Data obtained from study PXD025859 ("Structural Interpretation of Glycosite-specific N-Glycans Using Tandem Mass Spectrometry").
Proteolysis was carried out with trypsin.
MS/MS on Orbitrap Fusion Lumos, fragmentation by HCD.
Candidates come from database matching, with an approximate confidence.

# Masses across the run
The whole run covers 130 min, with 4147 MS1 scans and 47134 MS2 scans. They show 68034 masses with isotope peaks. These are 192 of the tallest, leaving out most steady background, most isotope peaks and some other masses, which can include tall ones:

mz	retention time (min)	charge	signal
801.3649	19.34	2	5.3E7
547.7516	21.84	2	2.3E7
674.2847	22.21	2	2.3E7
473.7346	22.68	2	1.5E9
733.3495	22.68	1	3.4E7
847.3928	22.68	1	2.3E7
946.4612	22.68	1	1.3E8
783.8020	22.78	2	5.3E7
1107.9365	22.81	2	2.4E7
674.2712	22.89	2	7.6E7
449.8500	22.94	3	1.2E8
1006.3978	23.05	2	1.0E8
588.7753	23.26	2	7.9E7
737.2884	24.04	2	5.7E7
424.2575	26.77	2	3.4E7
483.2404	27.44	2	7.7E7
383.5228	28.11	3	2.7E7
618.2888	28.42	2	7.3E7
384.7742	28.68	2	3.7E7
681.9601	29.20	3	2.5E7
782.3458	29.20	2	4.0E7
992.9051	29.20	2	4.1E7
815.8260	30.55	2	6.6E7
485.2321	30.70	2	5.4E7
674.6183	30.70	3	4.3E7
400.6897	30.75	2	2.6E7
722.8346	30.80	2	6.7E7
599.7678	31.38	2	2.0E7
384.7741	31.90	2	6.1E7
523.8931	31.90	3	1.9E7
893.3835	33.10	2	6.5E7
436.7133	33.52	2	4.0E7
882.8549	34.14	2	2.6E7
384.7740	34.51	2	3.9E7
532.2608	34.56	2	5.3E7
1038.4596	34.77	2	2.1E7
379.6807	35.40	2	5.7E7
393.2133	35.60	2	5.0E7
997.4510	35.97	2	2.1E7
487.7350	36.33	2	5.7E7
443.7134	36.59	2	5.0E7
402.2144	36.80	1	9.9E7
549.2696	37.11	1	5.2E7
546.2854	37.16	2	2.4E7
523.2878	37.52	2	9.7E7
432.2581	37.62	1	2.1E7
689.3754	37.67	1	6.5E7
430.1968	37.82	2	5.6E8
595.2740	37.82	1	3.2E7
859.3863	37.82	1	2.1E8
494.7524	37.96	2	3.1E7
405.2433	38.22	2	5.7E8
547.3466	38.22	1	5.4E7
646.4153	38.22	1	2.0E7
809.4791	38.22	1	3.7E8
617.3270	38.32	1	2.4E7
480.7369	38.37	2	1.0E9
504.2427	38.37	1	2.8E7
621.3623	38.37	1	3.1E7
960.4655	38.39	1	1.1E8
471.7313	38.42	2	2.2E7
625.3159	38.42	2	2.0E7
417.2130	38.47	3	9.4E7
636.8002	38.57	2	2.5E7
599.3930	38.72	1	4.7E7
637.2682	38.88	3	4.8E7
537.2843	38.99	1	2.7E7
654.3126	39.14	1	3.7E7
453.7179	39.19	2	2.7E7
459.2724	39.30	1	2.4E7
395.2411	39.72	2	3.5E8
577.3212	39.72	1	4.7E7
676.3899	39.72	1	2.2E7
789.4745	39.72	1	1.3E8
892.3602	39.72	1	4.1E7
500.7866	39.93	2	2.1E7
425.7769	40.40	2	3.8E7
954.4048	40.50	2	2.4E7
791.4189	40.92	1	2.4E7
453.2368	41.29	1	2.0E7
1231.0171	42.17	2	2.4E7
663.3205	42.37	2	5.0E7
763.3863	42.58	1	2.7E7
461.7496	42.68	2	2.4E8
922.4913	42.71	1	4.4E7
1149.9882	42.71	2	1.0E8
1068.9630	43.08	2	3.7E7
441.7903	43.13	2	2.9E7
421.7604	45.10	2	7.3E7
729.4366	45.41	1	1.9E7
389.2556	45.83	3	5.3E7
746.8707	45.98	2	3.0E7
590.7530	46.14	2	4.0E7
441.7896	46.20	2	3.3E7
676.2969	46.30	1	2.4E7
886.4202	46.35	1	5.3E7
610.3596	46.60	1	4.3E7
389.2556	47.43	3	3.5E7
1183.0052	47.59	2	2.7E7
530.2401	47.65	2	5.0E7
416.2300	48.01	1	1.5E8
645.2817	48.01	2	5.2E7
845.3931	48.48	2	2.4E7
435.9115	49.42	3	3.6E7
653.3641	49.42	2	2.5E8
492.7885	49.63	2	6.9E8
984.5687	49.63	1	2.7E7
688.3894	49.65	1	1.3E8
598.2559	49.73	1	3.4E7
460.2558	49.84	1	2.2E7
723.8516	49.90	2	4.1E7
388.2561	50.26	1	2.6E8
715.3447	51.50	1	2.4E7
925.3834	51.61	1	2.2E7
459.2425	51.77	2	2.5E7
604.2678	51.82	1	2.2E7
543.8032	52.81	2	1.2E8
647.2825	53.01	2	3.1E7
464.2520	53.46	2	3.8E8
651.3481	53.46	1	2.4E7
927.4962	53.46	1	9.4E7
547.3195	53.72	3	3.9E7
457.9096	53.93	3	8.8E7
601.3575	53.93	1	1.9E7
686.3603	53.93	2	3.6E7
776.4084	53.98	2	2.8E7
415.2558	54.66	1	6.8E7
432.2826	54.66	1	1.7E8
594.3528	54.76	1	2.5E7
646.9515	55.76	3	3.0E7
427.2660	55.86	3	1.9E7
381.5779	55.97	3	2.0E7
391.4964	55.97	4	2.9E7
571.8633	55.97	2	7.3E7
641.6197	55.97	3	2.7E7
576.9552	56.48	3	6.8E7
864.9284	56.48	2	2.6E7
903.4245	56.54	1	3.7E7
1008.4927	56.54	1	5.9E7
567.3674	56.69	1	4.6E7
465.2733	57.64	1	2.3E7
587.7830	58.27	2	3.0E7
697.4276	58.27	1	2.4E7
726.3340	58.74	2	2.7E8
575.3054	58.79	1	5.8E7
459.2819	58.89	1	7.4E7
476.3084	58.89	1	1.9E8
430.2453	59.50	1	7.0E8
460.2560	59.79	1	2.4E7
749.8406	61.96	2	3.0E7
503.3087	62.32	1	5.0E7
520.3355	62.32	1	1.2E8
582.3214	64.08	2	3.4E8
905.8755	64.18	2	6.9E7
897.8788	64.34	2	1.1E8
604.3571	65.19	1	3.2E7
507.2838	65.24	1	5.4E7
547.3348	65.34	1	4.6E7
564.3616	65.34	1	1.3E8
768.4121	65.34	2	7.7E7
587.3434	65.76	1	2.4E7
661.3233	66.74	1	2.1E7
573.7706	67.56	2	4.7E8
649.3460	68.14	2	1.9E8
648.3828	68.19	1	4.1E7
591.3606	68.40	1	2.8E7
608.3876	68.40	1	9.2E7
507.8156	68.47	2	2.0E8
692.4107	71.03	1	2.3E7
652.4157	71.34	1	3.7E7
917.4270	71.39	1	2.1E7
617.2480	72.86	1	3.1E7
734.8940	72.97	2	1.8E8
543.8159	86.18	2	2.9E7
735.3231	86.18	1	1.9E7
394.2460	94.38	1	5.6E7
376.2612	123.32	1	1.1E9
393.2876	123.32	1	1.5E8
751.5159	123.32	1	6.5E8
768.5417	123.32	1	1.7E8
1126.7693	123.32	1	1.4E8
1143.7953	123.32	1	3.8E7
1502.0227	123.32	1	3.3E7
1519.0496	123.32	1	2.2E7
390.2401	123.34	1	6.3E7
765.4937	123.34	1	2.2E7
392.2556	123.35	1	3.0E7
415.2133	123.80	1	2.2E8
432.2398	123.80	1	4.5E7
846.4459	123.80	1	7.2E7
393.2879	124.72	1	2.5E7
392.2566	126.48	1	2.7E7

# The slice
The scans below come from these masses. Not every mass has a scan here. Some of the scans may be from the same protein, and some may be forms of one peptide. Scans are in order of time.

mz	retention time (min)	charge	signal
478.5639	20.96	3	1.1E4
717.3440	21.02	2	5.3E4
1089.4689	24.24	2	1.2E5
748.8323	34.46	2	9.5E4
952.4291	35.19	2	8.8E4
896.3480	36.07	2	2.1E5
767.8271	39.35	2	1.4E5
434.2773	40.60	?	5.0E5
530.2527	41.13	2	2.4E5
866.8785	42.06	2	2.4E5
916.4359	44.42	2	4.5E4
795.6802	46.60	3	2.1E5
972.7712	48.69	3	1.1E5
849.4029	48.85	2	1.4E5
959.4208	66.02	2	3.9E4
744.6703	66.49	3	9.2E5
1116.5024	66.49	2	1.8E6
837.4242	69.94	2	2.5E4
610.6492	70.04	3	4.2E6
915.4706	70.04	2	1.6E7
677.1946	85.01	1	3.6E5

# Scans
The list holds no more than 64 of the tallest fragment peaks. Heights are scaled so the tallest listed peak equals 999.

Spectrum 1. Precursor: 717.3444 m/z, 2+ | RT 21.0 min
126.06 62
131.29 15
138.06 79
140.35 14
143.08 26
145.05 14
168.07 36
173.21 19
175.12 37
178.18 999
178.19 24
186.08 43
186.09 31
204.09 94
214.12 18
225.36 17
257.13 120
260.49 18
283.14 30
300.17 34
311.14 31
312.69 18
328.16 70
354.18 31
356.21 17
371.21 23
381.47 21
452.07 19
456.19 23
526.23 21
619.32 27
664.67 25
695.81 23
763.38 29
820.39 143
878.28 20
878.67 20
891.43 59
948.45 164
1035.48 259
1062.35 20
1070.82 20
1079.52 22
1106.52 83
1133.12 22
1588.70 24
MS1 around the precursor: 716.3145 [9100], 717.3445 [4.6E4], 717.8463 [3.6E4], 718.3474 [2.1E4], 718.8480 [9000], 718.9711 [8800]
Candidates, best first: {"AANAASGAGGSSAAAGSR": 0.99}
Assigned peaks: 1035.48 y13, 948.45 y12, 820.39 y10, 257.13 b3, 1106.52 y14, 328.16 b4, 891.43 y11, 175.12 y1, 300.17 a4, 186.09 internal GAG, 311.14 b4-NH3, 763.38 y9, 619.32 y7, 143.08 b2, 526.23 b7-NH3, 214.12 internal AAA

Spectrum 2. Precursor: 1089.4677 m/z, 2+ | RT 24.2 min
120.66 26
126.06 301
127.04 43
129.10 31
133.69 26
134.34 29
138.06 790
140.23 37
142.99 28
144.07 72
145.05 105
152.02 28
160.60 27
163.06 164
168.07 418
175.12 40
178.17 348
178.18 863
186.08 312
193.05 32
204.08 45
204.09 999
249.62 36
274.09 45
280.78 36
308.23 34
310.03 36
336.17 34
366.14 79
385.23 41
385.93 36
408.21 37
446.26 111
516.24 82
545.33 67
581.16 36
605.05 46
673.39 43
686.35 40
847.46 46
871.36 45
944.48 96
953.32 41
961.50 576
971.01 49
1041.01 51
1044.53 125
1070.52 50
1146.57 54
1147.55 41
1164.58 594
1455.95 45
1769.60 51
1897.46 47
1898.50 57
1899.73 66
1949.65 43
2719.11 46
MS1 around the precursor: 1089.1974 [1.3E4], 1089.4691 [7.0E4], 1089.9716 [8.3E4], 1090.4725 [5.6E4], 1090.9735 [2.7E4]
Candidates, best first: {"N[+1216.4229]SSQVLGEK": 0.90}
Assigned peaks: 204.09 HexNAc, 138.06 HexNAc fragment, 1164.58 Y1, 961.50 Y0, 168.07 HexNAc-2H2O, 186.08 HexNAc-H2O, 446.26 y4, 516.24 b5, 366.14 HexHexNAc, 144.07 HexNAc fragment, 545.33 y5, 847.46 y8, 673.39 y6, 686.35 b7, 129.10 y1-H2O

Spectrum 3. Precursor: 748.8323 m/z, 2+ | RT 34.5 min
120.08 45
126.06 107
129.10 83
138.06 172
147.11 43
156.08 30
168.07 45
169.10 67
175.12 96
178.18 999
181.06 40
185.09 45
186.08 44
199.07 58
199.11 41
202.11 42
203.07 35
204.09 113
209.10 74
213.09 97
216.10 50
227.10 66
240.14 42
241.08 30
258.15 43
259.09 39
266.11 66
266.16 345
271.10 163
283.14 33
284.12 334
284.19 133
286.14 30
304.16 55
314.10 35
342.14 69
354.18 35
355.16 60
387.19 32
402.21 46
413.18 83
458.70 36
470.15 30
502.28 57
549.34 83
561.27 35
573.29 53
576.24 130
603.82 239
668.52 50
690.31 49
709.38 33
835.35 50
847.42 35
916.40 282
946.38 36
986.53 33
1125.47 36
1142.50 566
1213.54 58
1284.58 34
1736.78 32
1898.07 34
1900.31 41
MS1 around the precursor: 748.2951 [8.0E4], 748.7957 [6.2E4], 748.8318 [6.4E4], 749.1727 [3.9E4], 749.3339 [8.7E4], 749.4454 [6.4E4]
Candidates, best first: {"DPAAPEPEEQEER": 0.99}
Assigned peaks: 1142.50 y9, 284.12 b3, 916.40 y7, 213.09 b2, 175.12 y1, 266.11 b3-H2O, 355.16 b4, 1213.54 y10, 304.16 y2, 690.31 y5, 185.09 a2, 240.14 internal PAA, 458.70 y7^2, 1125.47 y9-NH3, 561.27 y4, 1284.58 y11

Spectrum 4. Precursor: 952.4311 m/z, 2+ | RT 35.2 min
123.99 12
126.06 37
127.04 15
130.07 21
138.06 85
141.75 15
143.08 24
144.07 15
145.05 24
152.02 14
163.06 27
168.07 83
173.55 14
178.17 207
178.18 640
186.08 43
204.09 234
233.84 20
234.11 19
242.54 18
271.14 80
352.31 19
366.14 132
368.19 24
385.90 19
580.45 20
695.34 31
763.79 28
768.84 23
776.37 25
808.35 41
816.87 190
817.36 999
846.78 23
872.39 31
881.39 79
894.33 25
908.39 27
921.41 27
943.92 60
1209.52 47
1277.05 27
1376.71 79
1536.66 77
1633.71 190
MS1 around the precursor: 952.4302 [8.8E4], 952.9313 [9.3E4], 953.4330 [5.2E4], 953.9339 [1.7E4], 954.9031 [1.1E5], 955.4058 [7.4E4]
Candidates, best first: {"AAQPPTETAESSQ[+0.9840]AEEEK": 0.70, "other": 0.30}
Assigned peaks: 817.36 y15^2, 1633.71 y15, 271.14 b3, 881.39 y16^2, 1536.66 y14, 943.92 precursor-NH3^2, 1209.52 y11, 808.35 y15-H2O^2, 872.39 y16-H2O^2, 695.34 b7, 908.39 y8, 143.08 b2, 368.19 b4, 768.84 y14^2

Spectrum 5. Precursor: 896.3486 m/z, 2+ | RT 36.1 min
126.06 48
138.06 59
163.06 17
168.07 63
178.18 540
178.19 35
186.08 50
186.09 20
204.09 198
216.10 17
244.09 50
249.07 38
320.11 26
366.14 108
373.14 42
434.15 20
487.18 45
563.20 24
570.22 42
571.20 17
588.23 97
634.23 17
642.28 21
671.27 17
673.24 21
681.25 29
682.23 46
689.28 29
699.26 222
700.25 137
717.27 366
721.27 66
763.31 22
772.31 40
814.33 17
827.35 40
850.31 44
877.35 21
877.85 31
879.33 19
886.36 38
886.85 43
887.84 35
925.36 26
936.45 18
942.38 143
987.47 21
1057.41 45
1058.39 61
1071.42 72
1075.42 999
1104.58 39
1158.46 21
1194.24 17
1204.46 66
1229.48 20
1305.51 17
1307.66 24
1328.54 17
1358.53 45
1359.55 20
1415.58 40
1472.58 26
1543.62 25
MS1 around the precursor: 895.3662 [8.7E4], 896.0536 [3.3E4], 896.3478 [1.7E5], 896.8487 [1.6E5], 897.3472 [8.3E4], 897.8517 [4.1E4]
Candidates, best first: {"NEENTEPGAESAENADD": 0.99}
Assigned peaks: 1075.42 y11, 717.27 b6, 699.26 b6-H2O, 942.38 b9, 700.25 b6-NH3, 588.23 b5, 1071.42 b10, 721.27 y7, 1204.46 y12, 1058.39 y11-NH3, 244.09 b2, 1358.53 b13, 1057.41 y11-H2O, 487.18 b4, 850.31 y8, 373.14 b3, 570.22 b5-H2O, 249.07 y2, 887.84 precursor-NH3^2, 689.28 a6, 925.36 b9-NH3, 1472.58 b14, 320.11 y3, 1543.62 b15, 563.20 y5, 1158.46 b11, 434.15 y4, 186.09 internal NA, 634.23 y6, 1305.51 y13, 216.10 a2, 571.20 b5-NH3, 814.33 b7

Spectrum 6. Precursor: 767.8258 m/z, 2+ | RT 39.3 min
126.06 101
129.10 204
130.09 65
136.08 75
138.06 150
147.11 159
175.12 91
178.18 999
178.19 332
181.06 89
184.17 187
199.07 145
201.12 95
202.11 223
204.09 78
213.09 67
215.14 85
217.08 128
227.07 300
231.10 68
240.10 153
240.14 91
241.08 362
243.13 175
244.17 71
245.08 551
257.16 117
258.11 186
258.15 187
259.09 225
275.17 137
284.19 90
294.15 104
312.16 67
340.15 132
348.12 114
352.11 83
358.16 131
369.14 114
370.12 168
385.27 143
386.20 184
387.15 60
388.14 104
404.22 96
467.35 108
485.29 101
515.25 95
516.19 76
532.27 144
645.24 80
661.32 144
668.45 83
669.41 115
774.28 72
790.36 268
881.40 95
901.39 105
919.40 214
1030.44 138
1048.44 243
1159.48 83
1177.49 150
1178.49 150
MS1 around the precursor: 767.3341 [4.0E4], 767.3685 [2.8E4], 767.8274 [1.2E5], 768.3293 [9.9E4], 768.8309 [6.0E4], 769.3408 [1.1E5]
Candidates, best first: {"EDLEEEEEQEQK": 0.99}
Assigned peaks: 245.08 b2, 227.07 b2-H2O, 790.36 y6, 1048.44 y8, 919.40 y7, 129.10 y1-H2O, 258.15 y2-NH3, 386.20 y3-H2O, 370.12 internal EEE-H2O, 147.11 y1, 1177.49 y9, 1178.49 y9 iso1, 532.27 y4, 661.32 y5, 1030.44 y8-H2O, 275.17 y2, 340.15 b3-H2O, 358.16 b3, 217.08 a2, 257.16 y2-H2O, 369.14 internal EEQ-H2O, 901.39 y7-H2O, 388.14 internal EEE, 404.22 y3, 515.25 y4-NH3, 1159.48 y9-H2O, 516.19 internal EEEQ, 130.09 y1-NH3, 387.15 internal EEQ

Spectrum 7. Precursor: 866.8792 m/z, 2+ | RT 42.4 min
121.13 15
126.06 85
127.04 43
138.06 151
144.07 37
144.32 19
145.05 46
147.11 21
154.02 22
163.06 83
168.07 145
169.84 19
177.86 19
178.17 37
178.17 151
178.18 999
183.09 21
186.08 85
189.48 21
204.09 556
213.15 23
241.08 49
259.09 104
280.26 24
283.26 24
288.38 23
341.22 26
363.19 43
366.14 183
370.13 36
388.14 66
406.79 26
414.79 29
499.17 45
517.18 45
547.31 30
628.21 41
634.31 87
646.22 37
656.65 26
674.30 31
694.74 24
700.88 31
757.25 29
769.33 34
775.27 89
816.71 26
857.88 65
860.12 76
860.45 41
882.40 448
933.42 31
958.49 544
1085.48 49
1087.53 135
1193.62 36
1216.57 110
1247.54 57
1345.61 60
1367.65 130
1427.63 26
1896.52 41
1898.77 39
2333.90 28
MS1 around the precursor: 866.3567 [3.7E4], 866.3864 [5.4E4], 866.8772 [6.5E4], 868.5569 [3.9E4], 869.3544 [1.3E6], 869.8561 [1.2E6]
Candidates, best first: {"EEEEEEPDAQLASEK": 0.99}
Assigned peaks: 958.49 y9, 1087.53 y10, 1216.57 y11, 259.09 b2, 775.27 b6, 388.14 b3, 857.88 precursor-H2O^2, 1345.61 y12, 241.08 b2-H2O, 517.18 b4, 499.17 b4-H2O, 363.19 y3, 628.21 b5-H2O, 646.22 b5, 370.13 b3-H2O, 547.31 y5, 757.25 b6-H2O, 147.11 y1

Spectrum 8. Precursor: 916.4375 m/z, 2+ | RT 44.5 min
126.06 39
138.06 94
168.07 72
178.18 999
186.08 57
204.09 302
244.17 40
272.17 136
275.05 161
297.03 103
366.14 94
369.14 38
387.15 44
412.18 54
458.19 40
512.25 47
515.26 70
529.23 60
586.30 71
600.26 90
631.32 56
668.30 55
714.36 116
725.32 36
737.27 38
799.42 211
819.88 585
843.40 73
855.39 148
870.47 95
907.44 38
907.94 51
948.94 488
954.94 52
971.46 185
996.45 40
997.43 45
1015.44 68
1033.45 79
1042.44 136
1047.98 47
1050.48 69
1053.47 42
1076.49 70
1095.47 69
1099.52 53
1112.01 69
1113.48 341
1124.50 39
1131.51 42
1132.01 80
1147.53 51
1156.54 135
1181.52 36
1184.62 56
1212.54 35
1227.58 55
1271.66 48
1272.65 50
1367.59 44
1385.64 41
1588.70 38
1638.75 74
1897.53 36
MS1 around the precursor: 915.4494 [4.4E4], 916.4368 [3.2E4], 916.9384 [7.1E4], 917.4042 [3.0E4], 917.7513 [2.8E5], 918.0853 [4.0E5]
Candidates, best first: {"EQESSSGGSLAPTVQ[+0.9840]EPK": 0.50, "other": 0.50}
Assigned peaks: 1113.48 b12-NH3, 799.42 y7, 714.36 y15-H2O^2, 870.47 y8, 1033.45 b11, 843.40 y17-NH3^2, 1015.44 b11-H2O, 1184.62 y12, 907.94 precursor-H2O^2 iso1, 1271.66 y13, 387.15 b3, 244.17 y2, 1588.70 b16, 369.14 b3-H2O, 907.44 precursor-H2O^2

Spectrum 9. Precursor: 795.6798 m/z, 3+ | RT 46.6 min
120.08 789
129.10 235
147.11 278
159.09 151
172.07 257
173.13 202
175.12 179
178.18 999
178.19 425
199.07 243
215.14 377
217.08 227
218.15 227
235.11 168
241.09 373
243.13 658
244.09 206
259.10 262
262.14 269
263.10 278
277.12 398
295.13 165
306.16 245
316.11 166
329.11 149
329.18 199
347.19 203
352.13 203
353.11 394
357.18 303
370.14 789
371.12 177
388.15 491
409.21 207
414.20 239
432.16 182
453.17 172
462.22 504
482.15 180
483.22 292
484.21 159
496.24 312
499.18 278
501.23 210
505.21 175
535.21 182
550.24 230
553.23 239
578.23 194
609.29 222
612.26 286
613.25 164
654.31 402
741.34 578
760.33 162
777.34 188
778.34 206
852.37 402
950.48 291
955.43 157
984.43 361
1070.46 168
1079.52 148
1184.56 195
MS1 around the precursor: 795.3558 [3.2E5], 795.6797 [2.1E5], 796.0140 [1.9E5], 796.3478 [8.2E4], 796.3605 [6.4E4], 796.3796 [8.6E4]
Candidates, best first: {"FDNQIHEADTTEDQSGTSFDK": 0.99}
Assigned peaks: 120.08 F immonium, 741.34 y7, 388.15 internal DQSG, 654.31 y6, 852.37 y8-NH3, 984.43 y9, 496.24 y4, 263.10 b2, 147.11 y1, 262.14 y2, 129.10 y1-H2O, 409.21 y3, 505.21 b4, 453.17 internal HEAD, 235.11 a2, 1070.46 b9, 316.11 internal EAD, 484.21 y9-NH3^2, 955.43 b8

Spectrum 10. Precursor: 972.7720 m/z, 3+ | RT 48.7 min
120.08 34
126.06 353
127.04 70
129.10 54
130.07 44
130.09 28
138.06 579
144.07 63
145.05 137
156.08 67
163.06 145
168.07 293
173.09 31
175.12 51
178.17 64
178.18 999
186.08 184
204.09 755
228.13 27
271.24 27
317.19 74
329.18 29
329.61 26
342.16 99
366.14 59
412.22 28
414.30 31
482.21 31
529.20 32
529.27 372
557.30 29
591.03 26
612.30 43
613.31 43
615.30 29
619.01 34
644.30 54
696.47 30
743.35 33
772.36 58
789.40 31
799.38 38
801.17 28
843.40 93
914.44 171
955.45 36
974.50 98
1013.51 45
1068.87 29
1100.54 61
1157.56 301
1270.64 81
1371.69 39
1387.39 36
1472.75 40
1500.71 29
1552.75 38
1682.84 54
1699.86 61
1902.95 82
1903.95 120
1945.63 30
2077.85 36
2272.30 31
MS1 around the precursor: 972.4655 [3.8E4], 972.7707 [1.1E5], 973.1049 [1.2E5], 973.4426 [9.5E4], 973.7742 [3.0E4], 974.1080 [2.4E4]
Candidates, best first: {"IN[+1216.4229]TTIGSVAAQDPDAAR": 0.90}
Assigned peaks: 204.09 HexNAc, 138.06 HexNAc fragment, 529.27 y5, 1157.56 y12, 168.07 HexNAc-2H2O, 186.08 HexNAc-H2O, 914.44 y9, 1903.95 Y1 iso1, 843.40 y8, 1902.95 Y1, 1270.64 y13, 317.19 y3, 144.07 HexNAc fragment, 1699.86 Y0, 1100.54 y11, 366.14 HexHexNAc, 772.36 y7, 644.30 y6, 175.12 y1, 1013.51 y10, 1371.69 y14, 329.18 b3, 412.22 b4-H2O, 228.13 b2

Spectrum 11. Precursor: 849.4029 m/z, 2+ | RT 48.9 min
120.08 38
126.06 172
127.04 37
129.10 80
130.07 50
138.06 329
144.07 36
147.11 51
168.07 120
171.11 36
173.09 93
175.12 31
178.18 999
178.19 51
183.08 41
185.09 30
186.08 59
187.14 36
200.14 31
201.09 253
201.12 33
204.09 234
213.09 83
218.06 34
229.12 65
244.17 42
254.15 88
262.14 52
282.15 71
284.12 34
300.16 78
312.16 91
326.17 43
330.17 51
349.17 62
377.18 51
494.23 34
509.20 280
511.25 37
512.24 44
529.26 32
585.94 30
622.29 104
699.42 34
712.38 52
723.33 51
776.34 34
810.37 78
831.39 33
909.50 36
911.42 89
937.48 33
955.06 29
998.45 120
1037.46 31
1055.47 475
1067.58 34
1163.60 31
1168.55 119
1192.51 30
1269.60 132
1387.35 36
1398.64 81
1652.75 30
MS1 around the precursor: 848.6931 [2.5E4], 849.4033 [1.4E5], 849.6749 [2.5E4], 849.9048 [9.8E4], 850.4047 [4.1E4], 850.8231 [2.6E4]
Candidates, best first: {"EAVETLGSTSTIC[+57.0215]SDK": 0.99}
Assigned peaks: 1055.47 y10, 509.20 y4, 201.09 b2, 1269.60 y12, 998.45 y9, 1168.55 y11, 622.29 y5, 173.09 a2, 312.16 internal VET-H2O, 911.42 y8, 1398.64 y13, 129.10 y1-H2O, 810.37 y7, 300.16 b3, 282.15 b3-H2O, 349.17 y3, 262.14 y2, 147.11 y1, 723.33 y6, 330.17 internal VET, 512.24 b5-H2O, 183.08 b2-H2O, 1037.46 y10-H2O

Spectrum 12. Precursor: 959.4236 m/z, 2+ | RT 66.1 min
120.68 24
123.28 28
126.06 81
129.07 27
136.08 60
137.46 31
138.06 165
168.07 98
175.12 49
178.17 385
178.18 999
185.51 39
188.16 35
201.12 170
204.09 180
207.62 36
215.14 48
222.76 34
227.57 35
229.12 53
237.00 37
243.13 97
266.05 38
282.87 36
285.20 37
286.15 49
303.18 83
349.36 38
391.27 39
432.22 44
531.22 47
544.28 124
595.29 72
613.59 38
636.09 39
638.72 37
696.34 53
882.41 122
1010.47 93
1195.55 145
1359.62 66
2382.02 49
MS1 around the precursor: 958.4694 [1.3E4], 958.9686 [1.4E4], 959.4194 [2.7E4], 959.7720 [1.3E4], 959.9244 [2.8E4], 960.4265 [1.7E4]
Candidates, best first: {"DLEDSYGQQWTYEQR": 0.99}
Assigned peaks: 201.12 a2, 1195.55 y9, 882.41 y6, 1010.47 y7, 303.18 y2, 595.29 y4, 136.08 Y immonium, 229.12 b2, 696.34 y5, 286.15 y2-NH3, 175.12 y1, 432.22 y3

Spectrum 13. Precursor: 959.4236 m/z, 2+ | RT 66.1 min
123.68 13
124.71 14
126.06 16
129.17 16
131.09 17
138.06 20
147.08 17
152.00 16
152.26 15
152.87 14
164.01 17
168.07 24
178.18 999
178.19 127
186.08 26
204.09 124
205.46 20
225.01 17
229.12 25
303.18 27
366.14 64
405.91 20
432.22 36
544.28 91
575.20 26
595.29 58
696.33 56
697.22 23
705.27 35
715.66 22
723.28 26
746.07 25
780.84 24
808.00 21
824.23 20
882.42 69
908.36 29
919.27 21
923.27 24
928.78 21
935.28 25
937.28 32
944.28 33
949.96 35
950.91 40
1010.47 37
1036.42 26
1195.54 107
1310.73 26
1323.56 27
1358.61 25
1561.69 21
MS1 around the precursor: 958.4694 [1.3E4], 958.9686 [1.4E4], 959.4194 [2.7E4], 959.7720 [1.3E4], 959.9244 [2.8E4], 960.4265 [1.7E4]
Same precursor as scan 12 and at about the same time. Shared peaks include scan 12's b2, y2, y3, y4, y5, y6, y7 and y9.
Candidates, best first: {"DLEDSYGQQWTYEQR": 0.99}
Assigned peaks: 1195.54 y9, 882.42 y6, 595.29 y4, 696.33 y5, 950.91 precursor-NH3^2, 1010.47 y7, 432.22 y3, 705.27 b6-H2O, 908.36 b8, 303.18 y2, 1323.56 b11, 723.28 b6, 1036.42 b9, 229.12 b2, 1358.61 y10, 780.84 y12^2

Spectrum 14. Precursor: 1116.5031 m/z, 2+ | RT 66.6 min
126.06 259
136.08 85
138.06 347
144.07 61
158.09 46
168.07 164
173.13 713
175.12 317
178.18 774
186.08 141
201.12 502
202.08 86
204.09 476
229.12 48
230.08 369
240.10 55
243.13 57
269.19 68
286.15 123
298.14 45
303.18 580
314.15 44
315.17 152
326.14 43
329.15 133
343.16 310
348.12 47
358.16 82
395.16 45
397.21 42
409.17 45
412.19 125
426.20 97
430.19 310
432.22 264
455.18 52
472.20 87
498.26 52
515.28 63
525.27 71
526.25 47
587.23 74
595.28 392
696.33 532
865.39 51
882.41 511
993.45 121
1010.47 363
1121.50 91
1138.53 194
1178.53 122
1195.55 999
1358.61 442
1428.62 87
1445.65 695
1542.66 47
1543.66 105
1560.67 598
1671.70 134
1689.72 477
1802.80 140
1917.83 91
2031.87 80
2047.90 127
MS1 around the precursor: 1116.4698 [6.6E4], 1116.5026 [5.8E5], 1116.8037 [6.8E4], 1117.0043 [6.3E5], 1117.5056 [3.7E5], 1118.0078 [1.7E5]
Relative to scan 12, the neutral mass is about 314.16 Da heavier. Recurring here: scan 12's y1, y2, y3, y4, y5, y6, y7 and y9.
Candidates, best first: {"TVNDLEDSYGQQWTYEQR": 0.99}
Assigned peaks: 1195.55 y9, 173.13 a2, 1445.65 y11, 1560.67 y12, 303.18 y2, 696.33 y5, 882.41 y6, 201.12 b2, 1689.72 y13, 1358.61 y10, 595.28 y4, 230.08 internal ND, 1010.47 y7, 175.12 y1, 343.16 internal NDL, 430.19 b4, 432.22 y3, 1138.53 y8, 315.17 b3, 1802.80 y14, 1671.70 y13-H2O, 329.15 internal VND, 412.19 b4-H2O, 286.15 y2-NH3, 1178.53 y9-NH3, 993.45 y7-NH3, 1543.66 y12-NH3, 1917.83 y15, 1121.50 y8-NH3, 1428.62 y11-NH3, 472.20 internal NDLE, 202.08 internal ND-CO, 136.08 Y immonium, 358.16 internal DLE, 2031.87 y16, 525.27 b5-H2O, 243.13 internal LE, 865.39 y6-NH3, 229.12 internal DL, 526.25 b5-NH3, 1542.66 y12-H2O, 158.09 y1-NH3, 298.14 b3-NH3, 314.15 internal GQQ

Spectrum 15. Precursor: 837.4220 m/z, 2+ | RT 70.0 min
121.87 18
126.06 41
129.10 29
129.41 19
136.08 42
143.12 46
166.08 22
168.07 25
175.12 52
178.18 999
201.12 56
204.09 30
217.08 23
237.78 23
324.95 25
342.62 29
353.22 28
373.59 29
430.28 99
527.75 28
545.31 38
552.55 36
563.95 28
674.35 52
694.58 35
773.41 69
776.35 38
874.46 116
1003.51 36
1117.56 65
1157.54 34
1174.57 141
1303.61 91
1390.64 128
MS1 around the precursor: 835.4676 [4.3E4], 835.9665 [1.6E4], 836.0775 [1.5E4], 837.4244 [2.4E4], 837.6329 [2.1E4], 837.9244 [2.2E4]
Candidates, best first: {"GIISEGNETVEDIAAR": 0.99}
Assigned peaks: 1174.57 y11, 1390.64 y13, 874.46 y8, 430.28 y4, 1303.61 y12, 773.41 y7, 1117.56 y10, 674.35 y6, 175.12 y1, 143.12 a2, 545.31 y5, 1003.51 y9, 1157.54 y11-NH3, 353.22 b4-H2O

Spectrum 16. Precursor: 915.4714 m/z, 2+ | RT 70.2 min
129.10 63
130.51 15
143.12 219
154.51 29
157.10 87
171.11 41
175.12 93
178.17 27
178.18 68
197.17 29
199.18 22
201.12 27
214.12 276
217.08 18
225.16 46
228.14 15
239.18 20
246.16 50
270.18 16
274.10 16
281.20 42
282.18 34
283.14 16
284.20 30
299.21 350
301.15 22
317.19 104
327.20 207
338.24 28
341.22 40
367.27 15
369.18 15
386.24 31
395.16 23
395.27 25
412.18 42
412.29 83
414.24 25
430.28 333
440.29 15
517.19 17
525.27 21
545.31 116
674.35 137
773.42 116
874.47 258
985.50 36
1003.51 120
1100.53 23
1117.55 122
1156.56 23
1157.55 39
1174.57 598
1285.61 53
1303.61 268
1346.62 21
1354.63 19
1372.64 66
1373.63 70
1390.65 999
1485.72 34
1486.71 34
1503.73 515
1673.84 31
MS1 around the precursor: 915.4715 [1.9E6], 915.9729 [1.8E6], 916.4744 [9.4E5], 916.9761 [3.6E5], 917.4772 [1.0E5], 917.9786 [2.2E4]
Compared with scan 15, this peptide measures about 156.10 Da heavier. Recurring here: that scan's y6, y7, y8, y9, y10, y11, y12 and y13.
Candidates, best first: {"GVGIISEGNETVEDIAAR": 0.99}
Assigned peaks: 1390.65 y13, 1174.57 y11, 1503.73 y14, 299.21 a4, 430.28 y4, 214.12 b3, 1303.61 y12, 874.47 y8, 143.12 internal GI-CO, 327.20 b4, 674.35 y6, 1117.55 y10, 1003.51 y9, 545.31 y5, 773.42 y7, 317.19 y3, 175.12 y1, 157.10 b2, 412.29 a5, 1373.63 y13-NH3, 1372.64 y13-H2O, 129.10 a2, 246.16 y2, 171.11 internal GI, 1157.55 y11-NH3, 985.50 y9-H2O, 1486.71 y14-NH3, 1485.72 y14-H2O, 1673.84 y16, 284.20 internal GII, 201.12 internal IS, 1100.53 y10-NH3, 1156.56 y11-H2O, 217.08 internal SE, 270.18 internal VGI, 274.10 internal SEG, 440.29 b5

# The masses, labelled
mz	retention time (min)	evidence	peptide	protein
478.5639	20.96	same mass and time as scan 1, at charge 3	AANAASGAGGSSAAAGSR	Cdv3
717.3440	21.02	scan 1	AANAASGAGGSSAAAGSR	Cdv3
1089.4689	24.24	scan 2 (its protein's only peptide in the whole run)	N[+1216.4229]SSQVLGEK	Adgrg1 (rests on one peptide)
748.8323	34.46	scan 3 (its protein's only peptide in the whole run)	DPAAPEPEEQEER	Ube2e3 (rests on one peptide)
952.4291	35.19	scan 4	AAQPPTETAESSQ[+0.9840]AEEEK (uncertain)	Gap43, if the peptide is right
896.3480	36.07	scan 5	NEENTEPGAESAENADD	Matr3
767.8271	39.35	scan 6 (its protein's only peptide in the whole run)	EDLEEEEEQEQK	Stk11ip (rests on one peptide)
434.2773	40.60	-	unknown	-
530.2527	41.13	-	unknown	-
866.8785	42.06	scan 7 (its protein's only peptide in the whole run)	EEEEEEPDAQLASEK	Snx25 (rests on one peptide)
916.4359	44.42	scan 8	EQESSSGGSLAPTVQ[+0.9840]EPK (only a guess)	Tmx3, if the peptide is right
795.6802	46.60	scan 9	FDNQIHEADTTEDQSGTSFDK	Atp1a3
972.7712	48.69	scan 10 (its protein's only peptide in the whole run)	IN[+1216.4229]TTIGSVAAQDPDAAR	Cdh6 (rests on one peptide)
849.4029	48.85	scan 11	EAVETLGSTSTIC[+57.0215]SDK	Atp1a3 (or a close relative)
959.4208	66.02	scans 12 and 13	DLEDSYGQQWTYEQR	Atp1a3 (or a close relative)
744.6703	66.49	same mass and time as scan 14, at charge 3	TVNDLEDSYGQQWTYEQR	Atp1a3
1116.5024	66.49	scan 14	TVNDLEDSYGQQWTYEQR	Atp1a3
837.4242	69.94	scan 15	GIISEGNETVEDIAAR	Atp1a3 (or a close relative)
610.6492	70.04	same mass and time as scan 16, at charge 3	GVGIISEGNETVEDIAAR	Atp1a3 (or a close relative)
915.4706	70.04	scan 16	GVGIISEGNETVEDIAAR	Atp1a3 (or a close relative)
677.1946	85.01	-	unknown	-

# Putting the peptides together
- Scans 9, 11, 12, 13, 14, 15 and 16: 6 peptides of Sodium/potassium-transporting ATPase subunit alpha-3 (Atp1a3, Q6PIC6). These scans cover residues 352-367, 383-403, 620-637 and 884-901 of its 1013 residues. 4 of the peptides could also come from a close relative.